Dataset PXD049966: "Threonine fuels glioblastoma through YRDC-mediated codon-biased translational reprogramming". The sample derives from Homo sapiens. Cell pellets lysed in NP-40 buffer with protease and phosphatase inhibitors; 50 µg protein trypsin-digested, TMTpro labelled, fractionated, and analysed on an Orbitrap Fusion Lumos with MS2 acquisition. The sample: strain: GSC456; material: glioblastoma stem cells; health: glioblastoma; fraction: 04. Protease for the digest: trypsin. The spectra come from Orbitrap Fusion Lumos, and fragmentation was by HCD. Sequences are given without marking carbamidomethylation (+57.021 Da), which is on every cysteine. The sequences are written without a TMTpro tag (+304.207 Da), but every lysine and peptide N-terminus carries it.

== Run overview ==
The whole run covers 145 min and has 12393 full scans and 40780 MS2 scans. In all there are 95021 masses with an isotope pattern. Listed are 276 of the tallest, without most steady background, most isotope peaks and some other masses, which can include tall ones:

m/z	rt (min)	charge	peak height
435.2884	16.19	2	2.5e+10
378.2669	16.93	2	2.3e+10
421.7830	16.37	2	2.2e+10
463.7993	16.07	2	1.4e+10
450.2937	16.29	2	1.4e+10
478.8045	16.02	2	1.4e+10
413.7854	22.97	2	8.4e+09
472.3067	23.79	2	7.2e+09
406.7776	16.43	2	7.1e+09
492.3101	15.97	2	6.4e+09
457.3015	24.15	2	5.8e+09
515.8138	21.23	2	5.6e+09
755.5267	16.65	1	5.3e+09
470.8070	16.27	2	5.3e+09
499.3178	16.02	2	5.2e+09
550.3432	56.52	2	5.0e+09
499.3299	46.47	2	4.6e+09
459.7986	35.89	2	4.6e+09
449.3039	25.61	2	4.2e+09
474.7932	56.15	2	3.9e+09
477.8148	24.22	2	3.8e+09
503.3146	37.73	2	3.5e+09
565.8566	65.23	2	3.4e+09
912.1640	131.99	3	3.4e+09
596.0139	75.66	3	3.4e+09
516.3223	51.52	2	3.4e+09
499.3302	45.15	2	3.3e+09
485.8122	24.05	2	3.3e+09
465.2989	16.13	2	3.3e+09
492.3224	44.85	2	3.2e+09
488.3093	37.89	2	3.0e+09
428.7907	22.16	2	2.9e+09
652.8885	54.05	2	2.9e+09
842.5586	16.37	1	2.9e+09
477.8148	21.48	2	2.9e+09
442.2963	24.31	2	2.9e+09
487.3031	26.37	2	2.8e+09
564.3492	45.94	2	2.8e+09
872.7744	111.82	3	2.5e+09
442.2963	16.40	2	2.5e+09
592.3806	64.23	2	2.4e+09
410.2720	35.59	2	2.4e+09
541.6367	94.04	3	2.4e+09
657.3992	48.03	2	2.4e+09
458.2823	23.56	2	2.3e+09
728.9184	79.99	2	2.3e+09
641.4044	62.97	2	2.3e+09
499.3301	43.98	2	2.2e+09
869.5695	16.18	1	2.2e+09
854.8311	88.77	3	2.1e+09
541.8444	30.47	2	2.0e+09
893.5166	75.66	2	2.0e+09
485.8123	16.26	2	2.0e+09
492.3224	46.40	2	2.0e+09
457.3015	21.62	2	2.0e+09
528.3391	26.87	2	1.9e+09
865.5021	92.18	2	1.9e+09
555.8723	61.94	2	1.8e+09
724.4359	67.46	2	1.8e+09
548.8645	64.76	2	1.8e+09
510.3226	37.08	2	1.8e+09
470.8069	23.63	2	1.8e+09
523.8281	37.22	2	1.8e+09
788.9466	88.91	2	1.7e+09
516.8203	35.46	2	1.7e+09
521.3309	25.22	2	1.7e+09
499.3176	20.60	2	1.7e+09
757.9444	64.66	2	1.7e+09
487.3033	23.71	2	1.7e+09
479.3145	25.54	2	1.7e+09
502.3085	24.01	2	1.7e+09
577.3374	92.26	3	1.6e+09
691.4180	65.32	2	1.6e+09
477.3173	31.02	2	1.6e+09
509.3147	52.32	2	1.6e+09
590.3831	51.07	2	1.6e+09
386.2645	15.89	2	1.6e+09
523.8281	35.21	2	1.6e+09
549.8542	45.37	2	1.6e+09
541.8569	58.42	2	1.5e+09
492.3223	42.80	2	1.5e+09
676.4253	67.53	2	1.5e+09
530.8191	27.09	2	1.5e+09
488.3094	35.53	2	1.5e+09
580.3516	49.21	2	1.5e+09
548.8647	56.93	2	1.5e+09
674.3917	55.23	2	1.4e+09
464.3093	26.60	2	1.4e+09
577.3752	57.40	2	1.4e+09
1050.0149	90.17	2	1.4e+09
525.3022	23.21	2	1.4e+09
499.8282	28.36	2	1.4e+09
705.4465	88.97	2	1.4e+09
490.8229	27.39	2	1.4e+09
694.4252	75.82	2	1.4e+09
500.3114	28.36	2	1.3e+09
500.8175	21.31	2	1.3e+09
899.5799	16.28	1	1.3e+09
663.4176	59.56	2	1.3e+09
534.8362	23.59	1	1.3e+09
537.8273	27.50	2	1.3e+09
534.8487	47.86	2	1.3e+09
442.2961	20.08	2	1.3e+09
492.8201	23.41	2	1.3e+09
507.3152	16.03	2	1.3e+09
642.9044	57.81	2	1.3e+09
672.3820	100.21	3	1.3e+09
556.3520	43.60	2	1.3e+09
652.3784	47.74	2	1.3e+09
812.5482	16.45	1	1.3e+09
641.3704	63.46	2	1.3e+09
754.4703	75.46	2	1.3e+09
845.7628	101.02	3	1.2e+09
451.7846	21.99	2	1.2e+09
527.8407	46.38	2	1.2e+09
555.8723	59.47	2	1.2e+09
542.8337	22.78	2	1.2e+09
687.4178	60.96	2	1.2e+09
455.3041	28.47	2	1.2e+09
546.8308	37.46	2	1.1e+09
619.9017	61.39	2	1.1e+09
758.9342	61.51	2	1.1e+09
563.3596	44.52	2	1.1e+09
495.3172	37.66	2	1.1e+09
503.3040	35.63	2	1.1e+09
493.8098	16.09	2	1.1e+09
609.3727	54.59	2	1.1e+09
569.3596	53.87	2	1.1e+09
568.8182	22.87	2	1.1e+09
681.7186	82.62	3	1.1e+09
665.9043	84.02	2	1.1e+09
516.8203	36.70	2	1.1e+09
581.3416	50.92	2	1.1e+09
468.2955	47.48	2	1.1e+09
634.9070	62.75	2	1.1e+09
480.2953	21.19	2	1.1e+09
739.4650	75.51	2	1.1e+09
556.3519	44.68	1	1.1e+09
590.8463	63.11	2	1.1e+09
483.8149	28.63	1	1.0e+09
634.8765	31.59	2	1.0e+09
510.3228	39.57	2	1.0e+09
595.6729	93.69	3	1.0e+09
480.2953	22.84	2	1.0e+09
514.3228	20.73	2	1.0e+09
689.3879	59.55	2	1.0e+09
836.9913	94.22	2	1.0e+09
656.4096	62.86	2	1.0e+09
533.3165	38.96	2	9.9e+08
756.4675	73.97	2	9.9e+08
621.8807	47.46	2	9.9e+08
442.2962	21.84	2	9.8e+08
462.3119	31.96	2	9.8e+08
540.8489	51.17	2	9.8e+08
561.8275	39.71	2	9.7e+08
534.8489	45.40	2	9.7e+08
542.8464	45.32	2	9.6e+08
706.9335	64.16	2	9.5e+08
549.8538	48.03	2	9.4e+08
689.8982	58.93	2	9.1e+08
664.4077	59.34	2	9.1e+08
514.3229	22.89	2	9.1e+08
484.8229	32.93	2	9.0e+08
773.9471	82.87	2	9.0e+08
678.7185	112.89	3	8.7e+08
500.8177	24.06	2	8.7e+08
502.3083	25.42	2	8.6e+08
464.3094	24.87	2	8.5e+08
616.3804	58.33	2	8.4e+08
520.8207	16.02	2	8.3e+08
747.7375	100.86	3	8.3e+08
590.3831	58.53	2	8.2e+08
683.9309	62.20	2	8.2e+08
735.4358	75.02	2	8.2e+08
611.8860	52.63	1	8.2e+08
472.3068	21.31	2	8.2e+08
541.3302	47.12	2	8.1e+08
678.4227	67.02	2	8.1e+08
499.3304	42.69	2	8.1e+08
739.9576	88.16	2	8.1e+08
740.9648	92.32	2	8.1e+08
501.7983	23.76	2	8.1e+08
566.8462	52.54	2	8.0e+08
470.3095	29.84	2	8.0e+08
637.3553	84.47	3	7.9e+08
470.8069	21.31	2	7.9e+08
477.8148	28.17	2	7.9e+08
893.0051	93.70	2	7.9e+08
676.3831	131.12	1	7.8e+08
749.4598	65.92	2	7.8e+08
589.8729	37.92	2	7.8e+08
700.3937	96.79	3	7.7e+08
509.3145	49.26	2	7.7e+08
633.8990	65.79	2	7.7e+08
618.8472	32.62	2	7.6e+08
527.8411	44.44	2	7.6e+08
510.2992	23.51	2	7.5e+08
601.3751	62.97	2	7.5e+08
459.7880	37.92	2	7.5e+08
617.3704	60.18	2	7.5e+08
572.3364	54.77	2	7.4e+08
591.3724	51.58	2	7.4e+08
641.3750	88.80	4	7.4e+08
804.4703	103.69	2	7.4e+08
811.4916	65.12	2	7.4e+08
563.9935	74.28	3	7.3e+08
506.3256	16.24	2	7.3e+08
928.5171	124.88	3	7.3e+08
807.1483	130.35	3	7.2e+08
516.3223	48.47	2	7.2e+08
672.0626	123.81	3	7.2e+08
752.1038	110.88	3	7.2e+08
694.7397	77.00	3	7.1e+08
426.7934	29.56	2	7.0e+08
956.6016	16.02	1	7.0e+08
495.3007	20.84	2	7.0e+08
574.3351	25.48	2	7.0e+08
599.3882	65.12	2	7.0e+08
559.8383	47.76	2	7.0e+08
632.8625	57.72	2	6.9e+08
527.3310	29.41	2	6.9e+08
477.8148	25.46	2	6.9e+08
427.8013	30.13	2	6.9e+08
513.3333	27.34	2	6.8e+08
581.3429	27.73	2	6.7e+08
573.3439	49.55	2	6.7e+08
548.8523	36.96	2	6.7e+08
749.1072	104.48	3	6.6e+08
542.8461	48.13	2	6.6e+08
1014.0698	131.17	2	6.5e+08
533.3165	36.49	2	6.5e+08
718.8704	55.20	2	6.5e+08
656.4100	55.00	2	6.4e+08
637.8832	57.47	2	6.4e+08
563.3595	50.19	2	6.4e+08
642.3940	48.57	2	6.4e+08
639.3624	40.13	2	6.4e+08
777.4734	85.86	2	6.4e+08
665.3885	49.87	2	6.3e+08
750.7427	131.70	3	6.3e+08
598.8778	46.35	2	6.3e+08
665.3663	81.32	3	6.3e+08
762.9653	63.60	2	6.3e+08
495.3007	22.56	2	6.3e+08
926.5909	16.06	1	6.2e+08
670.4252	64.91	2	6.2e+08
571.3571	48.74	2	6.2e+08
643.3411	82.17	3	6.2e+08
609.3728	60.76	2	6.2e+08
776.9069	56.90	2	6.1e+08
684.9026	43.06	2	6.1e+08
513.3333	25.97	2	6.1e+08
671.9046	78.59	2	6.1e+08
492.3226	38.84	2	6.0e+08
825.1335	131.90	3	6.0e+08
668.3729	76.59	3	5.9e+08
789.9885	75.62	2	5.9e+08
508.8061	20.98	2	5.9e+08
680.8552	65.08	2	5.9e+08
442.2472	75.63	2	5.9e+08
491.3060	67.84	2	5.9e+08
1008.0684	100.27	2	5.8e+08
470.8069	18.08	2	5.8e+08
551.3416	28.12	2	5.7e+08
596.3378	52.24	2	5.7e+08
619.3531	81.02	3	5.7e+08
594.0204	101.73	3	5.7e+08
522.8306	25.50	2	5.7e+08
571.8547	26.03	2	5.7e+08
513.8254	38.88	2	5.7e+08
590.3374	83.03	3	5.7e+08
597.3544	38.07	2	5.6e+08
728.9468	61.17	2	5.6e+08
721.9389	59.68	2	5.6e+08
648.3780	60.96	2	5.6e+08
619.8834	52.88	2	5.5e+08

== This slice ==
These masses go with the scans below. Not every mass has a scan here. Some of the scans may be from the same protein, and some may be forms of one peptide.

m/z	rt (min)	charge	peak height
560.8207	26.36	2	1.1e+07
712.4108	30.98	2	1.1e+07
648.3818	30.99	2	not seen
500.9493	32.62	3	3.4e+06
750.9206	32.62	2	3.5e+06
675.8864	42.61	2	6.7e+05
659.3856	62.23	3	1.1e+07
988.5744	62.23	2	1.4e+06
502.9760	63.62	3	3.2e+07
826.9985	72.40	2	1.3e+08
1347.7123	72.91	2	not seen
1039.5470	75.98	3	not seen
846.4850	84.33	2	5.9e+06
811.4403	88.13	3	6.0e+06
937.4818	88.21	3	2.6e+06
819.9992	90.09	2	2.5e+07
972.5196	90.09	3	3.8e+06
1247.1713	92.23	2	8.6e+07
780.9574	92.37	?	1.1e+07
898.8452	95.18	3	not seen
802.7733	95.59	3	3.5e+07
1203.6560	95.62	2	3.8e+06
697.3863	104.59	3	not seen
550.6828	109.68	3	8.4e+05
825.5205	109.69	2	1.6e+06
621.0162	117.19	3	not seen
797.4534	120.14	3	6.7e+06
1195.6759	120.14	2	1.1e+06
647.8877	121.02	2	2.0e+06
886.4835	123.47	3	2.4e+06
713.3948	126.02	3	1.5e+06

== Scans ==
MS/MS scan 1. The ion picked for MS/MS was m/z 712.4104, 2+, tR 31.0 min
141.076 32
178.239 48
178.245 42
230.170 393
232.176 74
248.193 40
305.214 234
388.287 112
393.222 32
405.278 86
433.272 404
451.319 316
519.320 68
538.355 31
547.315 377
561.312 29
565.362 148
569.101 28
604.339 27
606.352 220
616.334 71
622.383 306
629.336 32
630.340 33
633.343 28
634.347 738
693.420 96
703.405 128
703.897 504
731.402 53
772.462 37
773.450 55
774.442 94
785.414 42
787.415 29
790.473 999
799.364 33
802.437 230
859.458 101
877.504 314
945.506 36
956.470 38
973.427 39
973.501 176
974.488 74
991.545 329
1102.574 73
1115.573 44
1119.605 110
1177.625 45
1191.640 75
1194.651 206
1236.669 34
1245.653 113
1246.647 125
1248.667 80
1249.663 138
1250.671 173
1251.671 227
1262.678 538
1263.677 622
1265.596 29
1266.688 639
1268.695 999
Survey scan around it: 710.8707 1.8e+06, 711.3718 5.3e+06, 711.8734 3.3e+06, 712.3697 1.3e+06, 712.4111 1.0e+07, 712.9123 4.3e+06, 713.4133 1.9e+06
Labelled peaks: y1 at 451.319, y2 at 565.362, y3 at 622.383, y4 at 693.420, y5 at 790.473, y6 at 877.504, y7 at 991.545, b1 at 433.272, b2 at 547.315, b3 at 634.347, b4 at 731.402, b5 at 802.437, b6 at 859.458, b7 at 973.501, y5-NH3 at 773.450, b3-H2O at 616.334, b5-NH3 at 785.414, b7-NH3 at 956.470, a1 at 405.278, a2 at 519.320, a3 at 606.352, a5 at 774.442, a7 at 945.506, precursor-H2O 2+ at 703.405, precursor-NH3 2+ at 703.897, cleaved tag at 305.214
Putative peptide: QNSPAGNK (99%)
Source protein: Ataxin-2 (ATXN2, Q99700)

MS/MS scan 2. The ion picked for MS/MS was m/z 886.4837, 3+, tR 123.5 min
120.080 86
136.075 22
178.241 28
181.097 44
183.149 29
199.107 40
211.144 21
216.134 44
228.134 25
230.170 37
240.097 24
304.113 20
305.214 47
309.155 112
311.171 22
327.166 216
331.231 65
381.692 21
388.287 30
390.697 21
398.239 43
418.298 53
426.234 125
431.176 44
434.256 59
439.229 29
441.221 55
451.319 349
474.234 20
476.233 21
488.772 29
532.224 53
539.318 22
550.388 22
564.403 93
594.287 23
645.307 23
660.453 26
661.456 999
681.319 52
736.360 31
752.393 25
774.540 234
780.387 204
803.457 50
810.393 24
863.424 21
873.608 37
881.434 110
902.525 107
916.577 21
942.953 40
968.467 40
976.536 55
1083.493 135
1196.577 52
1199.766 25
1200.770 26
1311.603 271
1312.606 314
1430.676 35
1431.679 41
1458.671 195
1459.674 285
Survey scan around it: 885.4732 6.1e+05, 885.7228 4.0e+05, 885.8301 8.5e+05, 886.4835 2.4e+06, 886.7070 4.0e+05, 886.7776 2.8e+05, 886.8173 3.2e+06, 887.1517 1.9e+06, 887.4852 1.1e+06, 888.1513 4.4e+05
Labelled peaks: y1 at 451.319, y2 at 564.403, y3 at 661.456, y3 2+ at 331.231, y4 at 774.540, y5 at 873.608, y8 at 1199.766, b1 at 434.256, b2 at 594.287, b3 at 681.319, b4 at 780.387, b5 at 881.434, b6 at 968.467, b7 at 1083.493, b8 at 1196.577, b9 at 1311.603, b10 at 1458.671, b5-H2O at 863.424, a4 at 752.393, a10 at 1430.676, internal PT-H2O at 181.097, internal IP-CO at 183.149, internal PT at 199.107, internal IP at 211.144, internal QV at 228.134, internal TSD at 304.113, internal PTQ-H2O at 309.155, internal PTQ at 327.166, internal PTQV at 426.234, internal SDLD at 431.176, internal FPTQ at 474.234, internal PTQVI at 539.318, immonium F at 120.080, cleaved tag at 305.214, y8 iso1 at 1200.770, b9 iso1 at 1312.606, a10 iso1 at 1431.679, b10 iso1 at 1459.674
Putative peptide: ECSVTSDLDFPTQVIPLK (99%)
Source protein: Histone-lysine N-methyltransferase EZH2 (EZH2, Q15910)

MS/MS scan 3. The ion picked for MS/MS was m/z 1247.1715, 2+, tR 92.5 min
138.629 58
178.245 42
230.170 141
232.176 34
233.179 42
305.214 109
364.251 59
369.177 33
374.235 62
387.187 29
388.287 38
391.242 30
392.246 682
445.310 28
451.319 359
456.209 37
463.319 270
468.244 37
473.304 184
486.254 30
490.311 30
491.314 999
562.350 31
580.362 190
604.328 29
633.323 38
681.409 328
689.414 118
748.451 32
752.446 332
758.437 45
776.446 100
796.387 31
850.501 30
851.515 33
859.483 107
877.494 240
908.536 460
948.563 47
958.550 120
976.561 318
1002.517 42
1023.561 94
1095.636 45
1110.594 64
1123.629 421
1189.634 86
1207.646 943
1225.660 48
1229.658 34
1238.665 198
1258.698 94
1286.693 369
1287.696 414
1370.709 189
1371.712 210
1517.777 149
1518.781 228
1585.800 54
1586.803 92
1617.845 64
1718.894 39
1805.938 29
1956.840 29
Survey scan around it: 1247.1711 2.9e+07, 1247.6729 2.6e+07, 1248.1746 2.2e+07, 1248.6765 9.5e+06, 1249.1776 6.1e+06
Labelled peaks: y1 at 451.319, y2 at 580.362, y3 at 681.409, y4 at 752.446, y5 at 851.515, y6 at 908.536, y7 at 1023.561, y8 at 1110.594, y9 at 1207.646, y9 2+ at 604.328, y10 at 1370.709, y11 at 1517.777, b1 at 392.246, b2 at 491.314, b4 at 689.414, b5 at 776.446, b6 at 877.494, b7 at 976.561, b8 at 1123.629, b9 at 1286.693, b12 at 1585.800, y2-H2O at 562.350, y9-H2O at 1189.634, b2-H2O at 473.304, b5-H2O at 758.437, b6-H2O at 859.483, b7-H2O at 958.550, a1 at 364.251, a2 at 463.319, a5 at 748.451, a7 at 948.563, a8 at 1095.636, a9 at 1258.698, precursor-NH3 2+ at 1238.665, internal PTST at 387.187, internal PSDGV at 456.209, internal PTSTV at 486.254, internal PTSTVF at 633.323, cleaved tag at 305.214, b9 iso1 at 1287.696, y10 iso1 at 1371.712, y11 iso1 at 1518.781, b12 iso1 at 1586.803
Putative peptide: SVPTSTVFYPSDGVATEK (99%)
Source protein: Transketolase (TKT, P29401)

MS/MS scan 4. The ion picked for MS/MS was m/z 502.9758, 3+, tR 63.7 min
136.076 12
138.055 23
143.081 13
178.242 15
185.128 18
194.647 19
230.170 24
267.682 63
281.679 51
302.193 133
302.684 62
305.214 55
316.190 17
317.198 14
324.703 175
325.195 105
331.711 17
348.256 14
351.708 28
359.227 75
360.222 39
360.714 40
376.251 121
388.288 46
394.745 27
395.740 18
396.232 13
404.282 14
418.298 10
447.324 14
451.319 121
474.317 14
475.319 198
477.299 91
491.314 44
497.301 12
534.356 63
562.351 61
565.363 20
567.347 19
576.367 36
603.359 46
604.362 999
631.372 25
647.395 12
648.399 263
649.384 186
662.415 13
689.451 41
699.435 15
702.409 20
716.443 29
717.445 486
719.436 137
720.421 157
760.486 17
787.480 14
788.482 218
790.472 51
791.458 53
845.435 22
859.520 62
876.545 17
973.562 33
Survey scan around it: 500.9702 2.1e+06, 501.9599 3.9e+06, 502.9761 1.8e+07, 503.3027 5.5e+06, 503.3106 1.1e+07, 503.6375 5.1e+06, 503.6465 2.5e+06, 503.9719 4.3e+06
Labelled peaks: y1 at 451.319, y2 at 534.356, y2 2+ at 267.682, y3 at 648.399, y3 2+ at 324.703, y4 at 719.436, y4 2+ at 360.222, y5 at 790.472, y5 2+ at 395.740, b1 at 376.251, b2 at 475.319, b3 at 604.362, b4 at 717.445, b5 at 788.482, b6 at 859.520, b7 at 973.562, y3-NH3 at 631.372, y3-NH3 2+ at 316.190, y4-NH3 at 702.409, y4-NH3 2+ at 351.708, b4-H2O at 699.435, a1 at 348.256, a2 at 447.324, a3 at 576.367, a4 at 689.451, a5 at 760.486, precursor-NH3 3+ at 497.301, internal AA at 143.081, internal LA at 185.128, cleaved tag at 305.214
Putative peptide: AVELAANT(-h2o)K (90%)
Source protein: Transketolase (TKT, P29401)

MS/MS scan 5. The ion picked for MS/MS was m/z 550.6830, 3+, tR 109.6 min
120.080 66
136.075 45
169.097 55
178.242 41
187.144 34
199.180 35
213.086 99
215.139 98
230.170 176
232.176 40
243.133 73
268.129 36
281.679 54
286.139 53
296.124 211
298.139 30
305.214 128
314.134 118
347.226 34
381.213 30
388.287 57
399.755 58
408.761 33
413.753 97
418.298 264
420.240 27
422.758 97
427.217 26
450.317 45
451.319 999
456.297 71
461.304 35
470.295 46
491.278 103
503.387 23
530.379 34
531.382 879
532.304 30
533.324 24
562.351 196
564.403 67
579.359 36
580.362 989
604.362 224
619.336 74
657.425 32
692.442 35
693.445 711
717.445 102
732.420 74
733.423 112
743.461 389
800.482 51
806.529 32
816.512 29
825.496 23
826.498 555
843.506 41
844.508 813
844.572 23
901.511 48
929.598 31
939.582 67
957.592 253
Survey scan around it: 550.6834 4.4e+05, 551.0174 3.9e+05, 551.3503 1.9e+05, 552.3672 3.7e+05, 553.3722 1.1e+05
Labelled peaks: y1 at 451.319, y2 at 580.362, y3 at 693.445, y3 2+ at 347.226, y4 at 806.529, b1 at 418.298, b2 at 531.382, b4 at 743.461, b5 at 844.508, b6 at 957.592, y2-H2O at 562.351, y2-H2O 2+ at 281.679, b5-H2O at 826.498, b6-H2O at 939.582, a2 at 503.387, a5 at 816.512, a6 at 929.598, internal TI-CO at 187.144, internal PD at 213.086, internal TI at 215.139, internal LE at 243.133, internal PDT-H2O at 296.124, internal PDT at 314.134, internal LPDT at 427.217, cleaved tag at 305.214
Putative peptide: LLPDTILEK (99%)
Source protein: U3 small nucleolar RNA-associated protein NOL7 (NOL7, Q9UMY1)

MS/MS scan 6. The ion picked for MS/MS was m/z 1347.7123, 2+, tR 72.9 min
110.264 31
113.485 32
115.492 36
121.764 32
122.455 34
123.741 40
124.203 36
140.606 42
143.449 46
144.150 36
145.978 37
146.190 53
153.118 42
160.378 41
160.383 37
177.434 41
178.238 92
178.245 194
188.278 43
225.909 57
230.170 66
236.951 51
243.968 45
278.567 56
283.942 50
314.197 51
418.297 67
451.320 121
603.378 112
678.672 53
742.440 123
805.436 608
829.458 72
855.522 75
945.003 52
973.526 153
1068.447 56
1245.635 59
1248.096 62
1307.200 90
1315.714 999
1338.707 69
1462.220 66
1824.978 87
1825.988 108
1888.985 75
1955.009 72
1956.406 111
Labelled peaks: y1 at 451.320, y3 at 742.440, y4 at 855.522, y7 at 1245.635, y13 at 1888.985, y13 2+ at 945.003, b1 at 418.297, b3 at 603.378, b5 at 805.436, b7 at 973.526, y13-CH4SO at 1824.978, precursor-NH3 2+ at 1338.707, y13-CH4SO iso1 at 1825.988
Putative peptide: LGQSDPAPLQHQM(ox)DIYQK with an M+1 precursor (90%)
Source protein: Transketolase (TKT, P29401)

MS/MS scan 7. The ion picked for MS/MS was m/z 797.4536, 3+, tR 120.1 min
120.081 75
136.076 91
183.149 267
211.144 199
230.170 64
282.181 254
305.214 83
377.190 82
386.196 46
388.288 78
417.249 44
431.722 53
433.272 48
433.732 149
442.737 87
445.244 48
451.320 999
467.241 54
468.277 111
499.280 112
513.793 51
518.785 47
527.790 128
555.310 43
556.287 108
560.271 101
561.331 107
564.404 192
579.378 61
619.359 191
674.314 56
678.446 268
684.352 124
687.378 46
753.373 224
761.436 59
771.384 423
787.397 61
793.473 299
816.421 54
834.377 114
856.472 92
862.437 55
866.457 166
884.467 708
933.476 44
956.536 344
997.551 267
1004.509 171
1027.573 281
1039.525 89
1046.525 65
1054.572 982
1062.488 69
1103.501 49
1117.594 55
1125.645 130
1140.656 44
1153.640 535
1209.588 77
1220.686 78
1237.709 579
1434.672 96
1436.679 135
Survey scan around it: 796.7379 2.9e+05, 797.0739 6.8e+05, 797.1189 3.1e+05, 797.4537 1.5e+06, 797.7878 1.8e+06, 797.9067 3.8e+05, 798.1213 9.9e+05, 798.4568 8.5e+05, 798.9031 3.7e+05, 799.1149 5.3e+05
Labelled peaks: y1 at 451.320, y2 at 564.404, y3 at 678.446, y4 at 793.473, y5 at 956.536, y6 at 1027.573, y7 at 1140.656, y8 at 1237.709, y8 2+ at 619.359, b1 at 468.277, b2 at 555.310, b3 at 684.352, b4 at 771.384, b5 at 884.467, b6 at 997.551, b7 at 1054.572, b8 at 1153.640, y8-NH3 at 1220.686, b4-H2O at 753.373, b5-H2O at 866.457, a5 at 856.472, a8 at 1125.645, internal PI-CO at 183.149, internal PI at 211.144, internal PIA at 282.181, internal PIAY at 445.244, internal PIAYD at 560.271, internal PIAYDN at 674.314, immonium Y at 136.076, cleaved tag at 305.214
Putative peptide: YSESLLGVPIAYDNIK (99%)
Source protein: DNA-directed RNA polymerase I subunit RPA43 (POLR1F, Q3B726)

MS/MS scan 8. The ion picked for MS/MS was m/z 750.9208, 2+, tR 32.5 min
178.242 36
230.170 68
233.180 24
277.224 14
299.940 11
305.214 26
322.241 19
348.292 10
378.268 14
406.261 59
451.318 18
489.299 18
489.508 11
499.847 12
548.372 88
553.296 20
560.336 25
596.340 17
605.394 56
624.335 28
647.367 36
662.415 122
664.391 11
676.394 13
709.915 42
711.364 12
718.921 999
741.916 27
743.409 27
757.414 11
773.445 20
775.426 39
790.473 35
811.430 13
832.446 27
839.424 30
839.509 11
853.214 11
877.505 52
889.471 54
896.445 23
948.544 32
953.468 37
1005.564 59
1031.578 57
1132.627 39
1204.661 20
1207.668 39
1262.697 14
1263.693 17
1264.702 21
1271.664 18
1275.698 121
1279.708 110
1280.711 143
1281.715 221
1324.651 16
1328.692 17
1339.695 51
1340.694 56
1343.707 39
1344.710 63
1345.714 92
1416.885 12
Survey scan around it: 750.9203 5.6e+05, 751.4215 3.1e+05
Labelled peaks: y1 at 451.318, y2 at 548.372, y3 at 605.394, y4 at 662.415, y5 at 790.473, y6 at 877.505, y7 at 948.544, b1 at 406.261, b2 at 553.296, b3 at 624.335, b4 at 711.364, b5 at 839.424, b6 at 896.445, b7 at 953.468, y5-NH3 at 773.445, y8-CH4SO at 1031.578, b2-CH4SO at 489.299, b3-CH4SO at 560.336, b4-CH4SO at 647.367, b5-CH4SO at 775.426, b6-CH4SO at 832.446, b7-CH4SO at 889.471, a1 at 378.268, a3 at 596.340, a5 at 811.430, precursor-CH4SO 2+ at 718.921, precursor-H2O 2+ at 741.916, cleaved tag at 305.214
Putative peptide: TM(ox)ASQGGPK (99%)
Source protein: Conserved oligomeric Golgi complex subunit 3 (COG3, Q96JB2)

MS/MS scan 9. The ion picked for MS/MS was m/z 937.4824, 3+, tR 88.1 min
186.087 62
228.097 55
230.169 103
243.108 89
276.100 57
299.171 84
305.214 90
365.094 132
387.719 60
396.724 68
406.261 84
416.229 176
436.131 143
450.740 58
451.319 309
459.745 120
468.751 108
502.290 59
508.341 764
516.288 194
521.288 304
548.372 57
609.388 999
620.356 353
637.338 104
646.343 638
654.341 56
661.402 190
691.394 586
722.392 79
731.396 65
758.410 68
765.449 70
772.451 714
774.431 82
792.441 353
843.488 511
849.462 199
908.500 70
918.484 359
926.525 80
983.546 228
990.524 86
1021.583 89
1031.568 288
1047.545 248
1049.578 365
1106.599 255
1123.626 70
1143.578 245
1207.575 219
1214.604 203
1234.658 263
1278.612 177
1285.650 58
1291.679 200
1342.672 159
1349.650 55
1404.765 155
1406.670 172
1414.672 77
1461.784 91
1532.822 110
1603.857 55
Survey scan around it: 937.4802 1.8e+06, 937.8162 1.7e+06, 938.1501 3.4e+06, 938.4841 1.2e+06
Labelled peaks: y1 at 451.319, y2 at 508.341, y3 at 609.388, y4 at 772.451, y5 at 843.488, y6 at 990.524, y7 at 1047.545, y8 at 1207.575, y9 at 1278.612, y10 at 1349.650, y11 at 1406.670, b1 at 406.261, b2 at 521.288, b3 at 620.356, b4 at 691.394, b5 at 792.441, b6 at 849.462, b8 at 1049.578, b9 at 1106.599, b10 at 1234.658, b11 at 1291.679, b12 at 1404.765, b13 at 1461.784, b14 at 1532.822, b15 at 1603.857, y6-CH4SO at 926.525, y7-CH4SO at 983.546, y8-CH4SO at 1143.578, y10-CH4SO at 1285.650, y11-CH4SO at 1342.672, b5-H2O at 774.431, b7-H2O at 918.484, b8-H2O at 1031.568, a8 at 1021.583, internal GQ at 186.087, internal GQG at 243.108, internal GM(ox)A at 276.100, internal LGQ at 299.171, internal CGM(ox) at 365.094, internal ACGM(ox) at 436.131, cleaved tag at 305.214
Putative peptide: TDVATGSLGQGLGAACGM(ox)AYTGK (99%)
Source protein: Transketolase (TKT, P29401)

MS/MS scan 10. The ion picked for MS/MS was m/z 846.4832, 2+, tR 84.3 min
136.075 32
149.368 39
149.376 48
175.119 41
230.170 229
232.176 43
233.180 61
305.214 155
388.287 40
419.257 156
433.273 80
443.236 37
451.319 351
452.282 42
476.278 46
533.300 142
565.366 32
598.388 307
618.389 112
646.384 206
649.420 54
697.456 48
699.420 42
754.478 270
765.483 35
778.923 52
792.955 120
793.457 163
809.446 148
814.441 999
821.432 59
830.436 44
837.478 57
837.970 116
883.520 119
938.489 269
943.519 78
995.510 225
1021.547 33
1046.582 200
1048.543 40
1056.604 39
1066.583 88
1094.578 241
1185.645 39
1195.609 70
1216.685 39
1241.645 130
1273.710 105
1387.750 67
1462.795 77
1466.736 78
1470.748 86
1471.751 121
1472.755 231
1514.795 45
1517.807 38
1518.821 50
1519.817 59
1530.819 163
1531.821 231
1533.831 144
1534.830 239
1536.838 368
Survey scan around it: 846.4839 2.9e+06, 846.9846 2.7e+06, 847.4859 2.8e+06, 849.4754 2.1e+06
Labelled peaks: y1 at 451.319, y2 at 598.388, y3 at 697.456, y4 at 754.478, y5 at 883.520, y6 at 1046.582, y8 at 1216.685, y9 at 1273.710, b1 at 419.257, b2 at 476.278, b3 at 533.300, b4 at 646.384, b5 at 809.446, b6 at 938.489, b7 at 995.510, b8 at 1094.578, b9 at 1241.645, a4 at 618.389, a8 at 1066.583, precursor-H2O 2+ at 837.478, precursor-NH3 2+ at 837.970, immonium Y at 136.075, cleaved tag at 305.214
Putative peptide: NGGIYEGVFK (99%)
Source protein: Ataxin-2 (ATXN2, Q99700)
Probably mixed in: QFSYLIENM(ox)AR (2+), giving y1 at 175.119, b4 at 830.436, b5 at 943.519, b6 at 1056.604, b7 at 1185.645

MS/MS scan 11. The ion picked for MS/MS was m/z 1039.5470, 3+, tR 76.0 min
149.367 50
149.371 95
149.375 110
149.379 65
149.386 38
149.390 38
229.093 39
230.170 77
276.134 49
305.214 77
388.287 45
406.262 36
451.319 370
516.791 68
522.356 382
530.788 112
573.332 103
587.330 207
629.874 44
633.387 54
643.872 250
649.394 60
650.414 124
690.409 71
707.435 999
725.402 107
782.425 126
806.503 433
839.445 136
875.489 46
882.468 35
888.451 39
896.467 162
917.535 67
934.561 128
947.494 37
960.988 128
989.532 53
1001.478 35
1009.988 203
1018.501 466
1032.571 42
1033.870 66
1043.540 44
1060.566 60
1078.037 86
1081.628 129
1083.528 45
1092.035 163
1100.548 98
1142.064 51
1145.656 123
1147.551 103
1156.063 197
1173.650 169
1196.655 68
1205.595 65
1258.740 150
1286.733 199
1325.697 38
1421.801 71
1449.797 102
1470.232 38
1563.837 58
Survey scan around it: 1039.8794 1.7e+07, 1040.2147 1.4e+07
Labelled peaks: y1 at 451.319, y2 at 522.356, y3 at 650.414, y4 at 707.435, y5 at 806.503, y6 at 934.561, y7 at 1081.628, y8 at 1196.655, y9 at 1325.697, b1 at 406.262, b3 at 649.394, b5 at 875.489, b6 at 989.532, b7 at 1060.566, b7 2+ at 530.788, b8 at 1173.650, b8 2+ at 587.330, b9 at 1286.733, b9 2+ at 643.872, b10 at 1449.797, b10 2+ at 725.402, b11 at 1563.837, b11 2+ at 782.425, b12 2+ at 839.445, b13 2+ at 896.467, b14 2+ at 960.988, b15 2+ at 1018.501, b16 2+ at 1092.035, b17 2+ at 1156.063, b18 2+ at 1205.595, y3-NH3 at 633.387, y4-NH3 at 690.409, y6-NH3 at 917.535, b7-NH3 at 1043.540, b15-NH3 2+ at 1009.988, b16-NH3 2+ at 1083.528, b17-NH3 2+ at 1147.551, a7 at 1032.571, a8 at 1145.656, a9 at 1258.740, a10 at 1421.801, precursor-NH3 3+ at 1033.870, internal NN at 229.093, internal FQ at 276.134, cleaved tag at 305.214
Putative peptide: TSRPENAIIYNNNEDFQVGQAK (99%)
Source protein: Transketolase (TKT, P29401)

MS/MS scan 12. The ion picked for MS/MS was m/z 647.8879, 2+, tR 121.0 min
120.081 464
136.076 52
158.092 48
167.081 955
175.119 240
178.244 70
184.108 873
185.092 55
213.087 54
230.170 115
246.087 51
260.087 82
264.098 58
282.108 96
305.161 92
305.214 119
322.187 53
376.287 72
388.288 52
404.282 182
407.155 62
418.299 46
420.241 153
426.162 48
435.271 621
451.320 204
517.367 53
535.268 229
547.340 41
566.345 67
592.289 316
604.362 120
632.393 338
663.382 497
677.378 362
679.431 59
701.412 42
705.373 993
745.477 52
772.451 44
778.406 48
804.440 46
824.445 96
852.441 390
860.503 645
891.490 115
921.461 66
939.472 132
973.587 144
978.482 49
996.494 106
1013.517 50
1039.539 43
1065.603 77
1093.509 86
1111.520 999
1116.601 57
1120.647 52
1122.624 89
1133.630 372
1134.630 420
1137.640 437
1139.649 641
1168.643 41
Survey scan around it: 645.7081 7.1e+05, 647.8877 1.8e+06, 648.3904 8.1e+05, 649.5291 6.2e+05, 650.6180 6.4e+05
Labelled peaks: y1 at 175.119, y2 at 322.187, y3 at 435.271, y5 at 663.382, y6 at 778.406, y7 at 891.490, b1 at 404.282, b2 at 517.367, b3 at 632.393, b4 at 745.477, b5 at 860.503, b6 at 973.587, b7 at 1120.647, y1-NH3 at 158.092, y2-NH3 at 305.161, a1 at 376.287, immonium F at 120.081, cleaved tag at 305.214
Putative peptide: VLDLDLFR (99%)
Source protein: Serine--tRNA ligase, cytoplasmic (SARS1, P49591)

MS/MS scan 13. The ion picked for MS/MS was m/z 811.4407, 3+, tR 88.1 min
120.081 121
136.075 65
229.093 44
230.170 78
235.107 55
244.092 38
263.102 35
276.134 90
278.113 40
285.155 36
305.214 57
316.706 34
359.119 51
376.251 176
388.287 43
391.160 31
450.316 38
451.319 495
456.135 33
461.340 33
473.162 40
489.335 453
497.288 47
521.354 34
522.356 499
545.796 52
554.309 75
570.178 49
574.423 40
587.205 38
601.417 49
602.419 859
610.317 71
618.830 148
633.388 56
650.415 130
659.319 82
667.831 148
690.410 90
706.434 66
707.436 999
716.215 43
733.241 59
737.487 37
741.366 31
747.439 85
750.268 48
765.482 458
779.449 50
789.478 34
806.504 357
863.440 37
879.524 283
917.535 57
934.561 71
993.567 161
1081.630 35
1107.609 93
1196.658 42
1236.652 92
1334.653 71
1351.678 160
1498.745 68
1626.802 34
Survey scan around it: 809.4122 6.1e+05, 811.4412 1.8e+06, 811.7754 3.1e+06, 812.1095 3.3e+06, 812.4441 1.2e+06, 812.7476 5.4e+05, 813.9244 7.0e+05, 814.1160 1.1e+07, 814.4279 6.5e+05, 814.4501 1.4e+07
Compared with scan 11, the neutral mass is about 684.32 Da lighter. Shared peaks include scan 11's y1, y2, y3, y4, y5, y6, y7 and y8. Moved by the same mass: that scan's b7 to 376.251 (b1 here), b8 to 489.335 (b2 here), b9 to 602.419 (b3 here), b10 to 765.482 (b4 here), b11 to 879.524 (b5 here).
Labelled peaks: y1 at 451.319, y2 at 522.356, y3 at 650.415, y4 at 707.436, y5 at 806.504, y6 at 934.561, y7 at 1081.630, y8 at 1196.658, b1 at 376.251, b2 at 489.335, b3 at 602.419, b4 at 765.482, b5 at 879.524, b6 at 993.567, b7 at 1107.609, b8 at 1236.652, b9 at 1351.678, b10 at 1498.745, b11 at 1626.802, y3-NH3 at 633.388, y4-NH3 at 690.410, y5-NH3 at 789.478, y6-NH3 at 917.535, b9-NH3 at 1334.653, a2 at 461.340, a3 at 574.423, a4 at 737.487, internal NN at 229.093, internal DF-CO at 235.107, internal NE at 244.092, internal DF at 263.102, internal FQ at 276.134, internal YN at 278.113, internal QVG at 285.155, internal NED at 359.119, internal DFQ at 391.160, internal NNED at 473.162, immonium F at 120.081, immonium Y at 136.075, cleaved tag at 305.214
Putative peptide: AIIYNNNEDFQVGQAK (99%)
Source protein: Transketolase (TKT, P29401)

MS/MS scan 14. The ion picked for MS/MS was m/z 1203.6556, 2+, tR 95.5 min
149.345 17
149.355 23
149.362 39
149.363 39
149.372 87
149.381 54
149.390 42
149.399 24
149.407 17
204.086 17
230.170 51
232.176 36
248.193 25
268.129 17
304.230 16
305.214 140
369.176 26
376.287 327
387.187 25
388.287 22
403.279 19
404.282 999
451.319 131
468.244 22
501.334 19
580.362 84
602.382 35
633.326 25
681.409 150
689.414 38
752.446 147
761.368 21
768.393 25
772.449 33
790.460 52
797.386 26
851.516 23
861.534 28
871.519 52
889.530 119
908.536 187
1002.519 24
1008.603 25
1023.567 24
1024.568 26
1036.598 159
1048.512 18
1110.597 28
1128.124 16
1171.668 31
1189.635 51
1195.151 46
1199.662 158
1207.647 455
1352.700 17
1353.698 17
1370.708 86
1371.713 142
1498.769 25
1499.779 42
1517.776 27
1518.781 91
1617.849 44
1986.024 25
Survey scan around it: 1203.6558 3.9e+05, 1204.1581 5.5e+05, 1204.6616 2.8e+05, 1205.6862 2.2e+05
Relative to scan 3, this peptide measures about 87.03 Da lighter. Shared peaks include that scan's y4, y5, y6, y7, y8, y9, y10 and y11. Shifted by that mass: that scan's b2 to 404.282 (b1 here), b4 to 602.382 (b3 here), b5 to 689.414 (b4 here), b6 to 790.460 (b5 here), b7 to 889.530 (b6 here).
Labelled peaks: y1 at 451.319, y2 at 580.362, y3 at 681.409, y4 at 752.446, y5 at 851.516, y6 at 908.536, y7 at 1023.567, y8 at 1110.597, y9 at 1207.647, y10 at 1370.708, y11 at 1517.776, b1 at 404.282, b2 at 501.334, b3 at 602.382, b4 at 689.414, b5 at 790.460, b6 at 889.530, b7 at 1036.598, b8 at 1199.662, b11 at 1498.769, y9-H2O at 1189.635, y10-H2O at 1352.700, y11-H2O at 1499.779, b5-H2O at 772.449, b6-H2O at 871.519, a1 at 376.287, a6 at 861.534, a7 at 1008.603, a8 at 1171.668, precursor-NH3 2+ at 1195.151, internal PTST at 387.187, internal PTSTVF at 633.326, cleaved tag at 305.214, y7 iso1 at 1024.568, y10-H2O iso1 at 1353.698, y10 iso1 at 1371.713
Putative peptide: VPTSTVFYPSDGVATEK (99%)
Source protein: Transketolase (TKT, P29401)

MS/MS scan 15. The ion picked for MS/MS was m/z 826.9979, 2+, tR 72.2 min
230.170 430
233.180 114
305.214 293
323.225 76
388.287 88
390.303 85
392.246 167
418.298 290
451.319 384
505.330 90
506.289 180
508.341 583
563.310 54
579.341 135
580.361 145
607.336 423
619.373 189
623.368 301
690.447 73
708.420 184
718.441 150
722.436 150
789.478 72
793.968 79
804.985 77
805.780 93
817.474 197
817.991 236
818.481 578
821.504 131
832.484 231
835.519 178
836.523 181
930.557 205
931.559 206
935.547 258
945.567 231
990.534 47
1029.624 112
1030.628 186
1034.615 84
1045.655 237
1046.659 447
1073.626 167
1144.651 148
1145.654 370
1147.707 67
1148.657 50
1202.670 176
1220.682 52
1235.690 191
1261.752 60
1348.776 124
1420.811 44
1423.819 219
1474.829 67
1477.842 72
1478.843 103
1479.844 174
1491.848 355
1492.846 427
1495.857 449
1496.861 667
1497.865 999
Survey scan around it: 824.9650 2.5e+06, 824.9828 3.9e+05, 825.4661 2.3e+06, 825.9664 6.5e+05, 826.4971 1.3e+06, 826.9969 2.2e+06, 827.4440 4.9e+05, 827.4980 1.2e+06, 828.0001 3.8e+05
Labelled peaks: y1 at 451.319, y2 at 580.361, y3 at 708.420, y4 at 821.504, y5 at 935.547, y6 at 1034.615, y7 at 1148.657, y8 at 1235.690, b1 at 418.298, b2 at 505.330, b3 at 619.373, b4 at 718.441, b5 at 832.484, b6 at 945.567, b7 at 1073.626, b8 at 1202.670, a1 at 390.303, a4 at 690.447, precursor-H2O 2+ at 817.991, precursor-NH3 2+ at 818.481, cleaved tag at 305.214
Putative peptide: LSNVNLQEK (99%)
Source protein: Nucleolar complex protein 2 homolog (NOC2L, Q9Y3T9)
Probably mixed in: SNTPILVDGK (2+), giving b2 at 506.289, y2 at 508.341, b3 at 607.336, y3 at 623.368, y4 at 722.436, b5 at 817.474, y5 at 835.519, b6 at 930.557, b7 at 1029.624, y7 at 1045.655, b8 at 1144.651

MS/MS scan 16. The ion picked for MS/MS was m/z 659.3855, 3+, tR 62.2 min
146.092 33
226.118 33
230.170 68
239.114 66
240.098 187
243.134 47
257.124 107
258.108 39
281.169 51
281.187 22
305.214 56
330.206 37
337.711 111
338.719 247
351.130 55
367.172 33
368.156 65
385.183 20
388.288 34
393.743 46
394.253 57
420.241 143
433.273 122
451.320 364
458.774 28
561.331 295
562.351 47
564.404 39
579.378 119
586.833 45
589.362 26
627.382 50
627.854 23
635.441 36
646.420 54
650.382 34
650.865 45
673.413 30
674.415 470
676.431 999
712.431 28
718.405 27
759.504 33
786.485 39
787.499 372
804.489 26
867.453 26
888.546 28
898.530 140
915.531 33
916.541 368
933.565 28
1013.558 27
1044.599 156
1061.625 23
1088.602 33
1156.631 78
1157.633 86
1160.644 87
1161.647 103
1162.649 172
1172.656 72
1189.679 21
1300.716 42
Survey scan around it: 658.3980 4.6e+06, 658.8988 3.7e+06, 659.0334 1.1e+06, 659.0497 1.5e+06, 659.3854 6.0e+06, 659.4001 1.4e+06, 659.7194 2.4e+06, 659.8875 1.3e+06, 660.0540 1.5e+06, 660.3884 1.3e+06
Labelled peaks: y1 at 451.320, y2 at 579.378, y3 at 676.431, y3 2+ at 338.719, y4 at 804.489, b1 at 433.273, b2 at 561.331, b3 at 674.415, b4 at 787.499, b5 at 916.541, b6 at 1044.599, b7 at 1172.656, b8 at 1300.716, y2-NH3 at 562.351, y3-NH3 2+ at 330.206, b5-H2O at 898.530, a3 at 646.420, a4 at 759.504, a5 at 888.546, internal QP at 226.118, internal EQ-H2O at 240.098, internal LE at 243.134, internal QQ at 257.124, internal EQ at 258.108, internal QQQ at 385.183, cleaved tag at 305.214
Putative peptide: QQLLEQQQPQK (99%)
Source protein: SR-related and CTD-associated factor 8 (SCAF8, Q9UPN6)

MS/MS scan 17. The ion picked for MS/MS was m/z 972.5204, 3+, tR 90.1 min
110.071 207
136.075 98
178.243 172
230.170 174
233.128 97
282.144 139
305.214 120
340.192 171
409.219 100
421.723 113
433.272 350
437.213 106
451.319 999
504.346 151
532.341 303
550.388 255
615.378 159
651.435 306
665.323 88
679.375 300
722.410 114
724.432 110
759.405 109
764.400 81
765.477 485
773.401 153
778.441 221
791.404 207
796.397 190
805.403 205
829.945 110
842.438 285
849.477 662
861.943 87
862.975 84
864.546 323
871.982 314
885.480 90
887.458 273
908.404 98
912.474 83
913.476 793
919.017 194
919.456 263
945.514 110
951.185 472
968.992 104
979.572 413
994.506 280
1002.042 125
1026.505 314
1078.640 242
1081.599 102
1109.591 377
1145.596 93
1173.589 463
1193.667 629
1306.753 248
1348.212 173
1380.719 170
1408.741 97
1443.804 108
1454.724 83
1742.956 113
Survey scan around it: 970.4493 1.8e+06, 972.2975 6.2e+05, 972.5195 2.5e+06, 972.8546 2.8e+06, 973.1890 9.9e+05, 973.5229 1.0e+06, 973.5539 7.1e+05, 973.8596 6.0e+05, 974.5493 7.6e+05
Labelled peaks: y1 at 451.319, y2 at 550.388, y3 at 651.435, y4 at 765.477, y5 at 864.546, y6 at 979.572, y7 at 1078.640, y8 at 1193.667, y9 at 1306.753, y10 at 1443.804, y10 2+ at 722.410, y13 at 1742.956, y13 2+ at 871.982, y15 2+ at 1002.042, b1 at 433.272, b2 at 532.341, b3 at 679.375, b4 at 842.438, b5 at 913.476, b7 at 1173.589, b11 2+ at 805.403, b12 2+ at 861.943, b13 2+ at 919.456, b14 2+ at 968.992, b15 2+ at 1026.505, y13-H2O 2+ at 862.975, b3-CH4SO at 615.378, b4-CH4SO at 778.441, b5-CH4SO at 849.477, b7-CH4SO at 1109.591, b10-CH4SO at 1408.741, b10-H2O at 1454.724, b11-H2O 2+ at 796.397, a2 at 504.346, a5 at 885.480, a7 at 1145.596, precursor-CH4SO 3+ at 951.185, internal PTTH at 437.213, internal PTTHID at 665.323, immonium H at 110.071, immonium Y at 136.075, cleaved tag at 305.214
Putative peptide: QVM(ox)YAPYPTTHIDVDVNTVK (99%)
Source protein: Guanine nucleotide exchange factor C9orf72 (C9orf72, Q96LT7)

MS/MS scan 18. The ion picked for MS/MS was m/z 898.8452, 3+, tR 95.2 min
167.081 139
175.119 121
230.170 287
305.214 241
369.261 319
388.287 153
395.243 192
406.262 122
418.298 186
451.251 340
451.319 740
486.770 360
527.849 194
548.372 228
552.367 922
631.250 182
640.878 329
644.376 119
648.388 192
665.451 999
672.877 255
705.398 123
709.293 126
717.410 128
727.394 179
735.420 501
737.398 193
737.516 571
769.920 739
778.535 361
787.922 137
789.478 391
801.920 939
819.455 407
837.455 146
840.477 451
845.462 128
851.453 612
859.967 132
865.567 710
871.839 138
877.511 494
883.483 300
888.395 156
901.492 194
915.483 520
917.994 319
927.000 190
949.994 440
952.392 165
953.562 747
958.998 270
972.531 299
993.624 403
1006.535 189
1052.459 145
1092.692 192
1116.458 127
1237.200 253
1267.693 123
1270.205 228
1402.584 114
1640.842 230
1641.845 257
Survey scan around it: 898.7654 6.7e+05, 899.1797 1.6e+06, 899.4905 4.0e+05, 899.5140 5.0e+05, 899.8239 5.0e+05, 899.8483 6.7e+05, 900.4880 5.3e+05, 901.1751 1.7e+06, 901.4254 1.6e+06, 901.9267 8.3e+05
Labelled peaks: y1 at 451.319, y2 at 552.367, y3 at 665.451, y4 at 778.535, y5 at 865.567, y6 at 993.624, y7 at 1092.692, b1 at 737.516, b1 2+ at 369.261, b6 2+ at 672.877, b7 2+ at 737.398, b8 2+ at 801.920, b9 2+ at 851.453, b10 2+ at 915.483, b11 2+ at 958.998, b11-H2O 2+ at 949.994, b12-H2O 2+ at 1006.535, precursor-CH4SO 3+ at 877.511, cleaved tag at 305.214
Putative peptide: KPTFM(ox)DEEVQSILTK (99%)
Source protein: Small ribosomal subunit protein mS22 (MRPS22, P82650)

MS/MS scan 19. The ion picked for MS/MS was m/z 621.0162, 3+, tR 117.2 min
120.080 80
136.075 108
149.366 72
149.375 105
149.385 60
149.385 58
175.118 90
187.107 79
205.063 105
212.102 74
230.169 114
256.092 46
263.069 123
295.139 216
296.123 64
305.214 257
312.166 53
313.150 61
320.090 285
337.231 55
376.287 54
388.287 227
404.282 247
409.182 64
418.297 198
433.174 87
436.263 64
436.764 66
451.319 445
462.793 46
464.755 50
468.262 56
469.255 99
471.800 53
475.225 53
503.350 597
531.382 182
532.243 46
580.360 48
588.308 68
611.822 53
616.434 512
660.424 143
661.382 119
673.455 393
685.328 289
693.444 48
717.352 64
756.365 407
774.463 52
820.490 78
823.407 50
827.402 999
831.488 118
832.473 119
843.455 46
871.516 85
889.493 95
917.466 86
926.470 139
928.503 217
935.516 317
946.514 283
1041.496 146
Labelled peaks: y1 at 175.118, y4 at 475.225, y5 at 588.308, y6 at 717.352, y8 at 917.466, b1 at 418.297, b4 at 661.382, b5 at 774.463, b6 at 831.488, cleaved tag at 305.214
Putative peptide: LDGALGLSLEIGENR (90%)
Source protein: PIH1 domain-containing protein 1 (PIH1D1, Q9NWS0)

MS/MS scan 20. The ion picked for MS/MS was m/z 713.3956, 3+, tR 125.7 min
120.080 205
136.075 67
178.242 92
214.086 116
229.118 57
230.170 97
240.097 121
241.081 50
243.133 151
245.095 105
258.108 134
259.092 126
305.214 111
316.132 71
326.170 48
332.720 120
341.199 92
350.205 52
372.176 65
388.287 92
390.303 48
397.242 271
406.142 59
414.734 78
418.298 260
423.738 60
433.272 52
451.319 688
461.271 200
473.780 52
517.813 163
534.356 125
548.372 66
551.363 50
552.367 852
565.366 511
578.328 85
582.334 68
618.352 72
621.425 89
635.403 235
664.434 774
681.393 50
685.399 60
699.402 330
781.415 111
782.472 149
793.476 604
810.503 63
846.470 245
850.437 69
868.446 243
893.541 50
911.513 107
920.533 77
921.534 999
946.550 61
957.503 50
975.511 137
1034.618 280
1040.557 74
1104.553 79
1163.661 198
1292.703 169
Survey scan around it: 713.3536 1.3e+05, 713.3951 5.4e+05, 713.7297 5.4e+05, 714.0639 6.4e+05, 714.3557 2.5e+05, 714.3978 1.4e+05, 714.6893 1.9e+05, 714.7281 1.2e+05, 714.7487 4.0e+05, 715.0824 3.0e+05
Labelled peaks: y1 at 451.319, y2 at 552.367, y3 at 699.402, y3 2+ at 350.205, y4 at 846.470, y4 2+ at 423.738, y5 at 975.511, y6 at 1104.553, b1 at 418.298, b2 at 565.366, b3 at 664.434, b4 at 793.476, b5 at 921.534, b6 at 1034.618, b7 at 1163.661, b8 at 1292.703, y2-H2O at 534.356, y3-CH4SO at 635.403, y3-H2O at 681.393, y3-H2O 2+ at 341.199, y4-CH4SO at 782.472, y4-H2O 2+ at 414.734, y5-CH4SO at 911.513, y5-H2O at 957.503, y6-CH4SO at 1040.557, a1 at 390.303, a5 at 893.541, internal VE at 229.118, internal EQ-H2O at 240.097, internal EE-H2O at 241.081, internal LE at 243.133, internal EQ at 258.108, internal EE at 259.092, internal LEE at 372.176, immonium F at 120.080, cleaved tag at 305.214
Putative peptide: LFVEQLEEFM(ox)TK (99%)
Source protein: Conserved oligomeric Golgi complex subunit 3 (COG3, Q96JB2)

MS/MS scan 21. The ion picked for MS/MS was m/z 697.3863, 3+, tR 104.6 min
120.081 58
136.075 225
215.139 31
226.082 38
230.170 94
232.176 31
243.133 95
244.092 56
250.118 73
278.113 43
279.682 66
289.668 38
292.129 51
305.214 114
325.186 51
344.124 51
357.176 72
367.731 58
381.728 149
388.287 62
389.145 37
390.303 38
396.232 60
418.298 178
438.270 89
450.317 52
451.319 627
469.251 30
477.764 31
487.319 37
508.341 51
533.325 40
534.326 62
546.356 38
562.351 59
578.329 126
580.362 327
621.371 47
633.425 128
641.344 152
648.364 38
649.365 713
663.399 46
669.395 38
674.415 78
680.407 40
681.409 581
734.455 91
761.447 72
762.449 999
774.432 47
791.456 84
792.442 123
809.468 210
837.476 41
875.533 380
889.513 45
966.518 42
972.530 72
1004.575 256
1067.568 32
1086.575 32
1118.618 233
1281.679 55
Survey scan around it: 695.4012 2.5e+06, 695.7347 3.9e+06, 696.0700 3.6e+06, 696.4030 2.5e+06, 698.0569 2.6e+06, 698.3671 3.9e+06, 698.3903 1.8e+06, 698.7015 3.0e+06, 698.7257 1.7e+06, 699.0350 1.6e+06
Labelled peaks: y1 at 451.319, y2 at 580.362, y3 at 681.409, y4 at 809.468, y5 at 972.530, y6 at 1086.575, b1 at 418.298, b2 at 578.329, b3 at 649.365, b4 at 762.449, b5 at 875.533, b6 at 1004.575, b7 at 1118.618, b8 at 1281.679, y2-H2O at 562.351, y3-H2O at 663.399, y4-H2O at 791.456, y4-NH3 at 792.442, y4-H2O 2+ at 396.232, y5-H2O 2+ at 477.764, a1 at 390.303, a3 at 621.371, a4 at 734.455, internal LE-CO at 215.139, internal EN-H2O at 226.082, internal LE at 243.133, internal EN at 244.092, internal NY-CO at 250.118, internal NY at 278.113, internal YQ at 292.129, internal LEN at 357.176, immonium Y at 136.075, cleaved tag at 305.214
Putative peptide: ICAILENYQTEK (99%)
Source protein: Serine--tRNA ligase, cytoplasmic (SARS1, P49591)

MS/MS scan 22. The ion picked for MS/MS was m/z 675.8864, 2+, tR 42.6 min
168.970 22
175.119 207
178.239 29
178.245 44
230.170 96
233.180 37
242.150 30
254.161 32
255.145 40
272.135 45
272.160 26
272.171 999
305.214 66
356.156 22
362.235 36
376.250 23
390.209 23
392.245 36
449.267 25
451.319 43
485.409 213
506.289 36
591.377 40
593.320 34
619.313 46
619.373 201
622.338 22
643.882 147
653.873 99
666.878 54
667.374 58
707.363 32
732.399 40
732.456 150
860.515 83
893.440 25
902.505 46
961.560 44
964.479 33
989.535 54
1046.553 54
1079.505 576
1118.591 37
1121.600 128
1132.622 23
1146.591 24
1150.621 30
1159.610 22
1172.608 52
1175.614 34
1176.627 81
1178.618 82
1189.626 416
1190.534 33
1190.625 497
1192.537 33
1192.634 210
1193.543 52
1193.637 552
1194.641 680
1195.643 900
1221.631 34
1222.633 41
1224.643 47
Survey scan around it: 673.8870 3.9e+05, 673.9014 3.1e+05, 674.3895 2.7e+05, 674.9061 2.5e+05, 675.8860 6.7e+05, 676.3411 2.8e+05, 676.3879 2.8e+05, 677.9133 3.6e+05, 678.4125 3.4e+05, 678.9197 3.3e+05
Labelled peaks: y1 at 175.119, y3 at 390.209, y5 at 619.313, y6 at 732.399, y8 at 902.505, y9 at 989.535, b1 at 362.235, b2 at 449.267, b3 at 506.289, b4 at 619.373, b5 at 732.456, b6 at 860.515, b7 at 961.560, y2-NH3 at 272.135, a4 at 591.377, precursor-H2O 2+ at 666.878, precursor-NH3 2+ at 667.374, cleaved tag at 305.214
Putative peptide: GSGIIQTTNR (90%)
Source protein: Tectonic-1 (TCTN1, Q2MV58)

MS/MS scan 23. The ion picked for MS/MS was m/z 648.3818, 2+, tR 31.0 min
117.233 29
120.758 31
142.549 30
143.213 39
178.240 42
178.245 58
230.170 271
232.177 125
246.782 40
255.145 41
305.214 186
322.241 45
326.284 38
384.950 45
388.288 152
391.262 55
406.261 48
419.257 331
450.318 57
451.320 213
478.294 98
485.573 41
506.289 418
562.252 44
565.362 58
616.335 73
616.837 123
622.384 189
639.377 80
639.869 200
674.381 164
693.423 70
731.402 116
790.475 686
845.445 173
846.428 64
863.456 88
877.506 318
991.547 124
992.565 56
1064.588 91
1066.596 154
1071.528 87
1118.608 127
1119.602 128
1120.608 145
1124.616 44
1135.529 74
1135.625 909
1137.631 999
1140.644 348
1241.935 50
Relative to scan 1, the neutral mass is about 128.06 Da lighter. Recurring here: scan 1's y1, y2, y3, y4, y5 and y6. Moved by the same mass: scan 1's b2 to 419.257 (b1 here), b3 to 506.289 (b2 here), b5 to 674.381 (b4 here), b6 to 731.402 (b5 here), b7 to 845.445 (b6 here).
Labelled peaks: y1 at 451.320, y2 at 565.362, y3 at 622.384, y4 at 693.423, y5 at 790.475, y6 at 877.506, b1 at 419.257, b2 at 506.289, b4 at 674.381, b5 at 731.402, b6 at 845.445, a1 at 391.262, a2 at 478.294, precursor-H2O 2+ at 639.377, precursor-NH3 2+ at 639.869, cleaved tag at 305.214
Putative peptide: NSPAGNK (99%)
Source protein: Ataxin-2 (ATXN2, Q99700)

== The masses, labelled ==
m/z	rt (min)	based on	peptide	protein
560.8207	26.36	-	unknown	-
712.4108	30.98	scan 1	QNSPAGNK	ATXN2
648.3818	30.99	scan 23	NSPAGNK	ATXN2
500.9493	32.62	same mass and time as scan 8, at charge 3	TM(ox)ASQGGPK	COG3
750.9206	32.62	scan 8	TM(ox)ASQGGPK	COG3
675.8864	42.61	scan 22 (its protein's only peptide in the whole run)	GSGIIQTTNR	TCTN1 (rests on one peptide)
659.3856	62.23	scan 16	QQLLEQQQPQK	SCAF8
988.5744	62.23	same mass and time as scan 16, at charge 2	QQLLEQQQPQK	SCAF8
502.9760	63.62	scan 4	AVELAANT(-h2o)K	TKT
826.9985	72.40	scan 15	LSNVNLQEK	NOC2L
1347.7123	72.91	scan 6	LGQSDPAPLQHQM(ox)DIYQK with an M+1 precursor	TKT
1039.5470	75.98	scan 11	TSRPENAIIYNNNEDFQVGQAK	TKT
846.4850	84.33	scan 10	NGGIYEGVFK	ATXN2
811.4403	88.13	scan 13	AIIYNNNEDFQVGQAK	TKT
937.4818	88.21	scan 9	TDVATGSLGQGLGAACGM(ox)AYTGK	TKT
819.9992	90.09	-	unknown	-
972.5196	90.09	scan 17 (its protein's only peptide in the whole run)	QVM(ox)YAPYPTTHIDVDVNTVK	C9orf72 (rests on one peptide)
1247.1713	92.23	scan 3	SVPTSTVFYPSDGVATEK	TKT
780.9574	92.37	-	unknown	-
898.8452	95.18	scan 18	KPTFM(ox)DEEVQSILTK	MRPS22
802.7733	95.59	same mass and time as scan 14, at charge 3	VPTSTVFYPSDGVATEK	TKT
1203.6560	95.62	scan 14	VPTSTVFYPSDGVATEK	TKT
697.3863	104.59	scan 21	ICAILENYQTEK	SARS1
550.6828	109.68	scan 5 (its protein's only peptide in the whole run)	LLPDTILEK	NOL7 (rests on one peptide)
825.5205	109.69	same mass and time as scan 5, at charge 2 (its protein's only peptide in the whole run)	LLPDTILEK	NOL7 (rests on one peptide)
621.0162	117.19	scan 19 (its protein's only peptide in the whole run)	LDGALGLSLEIGENR	PIH1D1 (rests on one peptide)
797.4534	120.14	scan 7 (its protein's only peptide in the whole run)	YSESLLGVPIAYDNIK	POLR1F (rests on one peptide)
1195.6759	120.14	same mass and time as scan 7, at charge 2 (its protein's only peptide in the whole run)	YSESLLGVPIAYDNIK	POLR1F (rests on one peptide)
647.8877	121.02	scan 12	VLDLDLFR	SARS1
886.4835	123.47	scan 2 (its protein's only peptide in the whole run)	ECSVTSDLDFPTQVIPLK	EZH2 (rests on one peptide)
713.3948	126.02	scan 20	LFVEQLEEFM(ox)TK	COG3

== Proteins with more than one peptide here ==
- Scans 1, 10 and 23: 3 peptides of Ataxin-2 (ATXN2, Q99700). These scans cover residues 286-295 and 756-763 of its 1313 residues.
- Scans 3, 4, 6, 9, 11, 13 and 14: 7 peptides of Transketolase (TKT, P29401). These scans cover residues 118-140, 187-204, 439-465 and 472-493 of its 623 residues.
- Scans 8 and 20: 2 peptides of Conserved oligomeric Golgi complex subunit 3 (COG3, Q96JB2). These scans cover residues 707-718 and 724-732 of its 828 residues.
- Scans 12 and 21: 2 peptides of Serine--tRNA ligase, cytoplasmic (SARS1, P49591). These scans cover residues 2-9 and 437-448 of its 514 residues.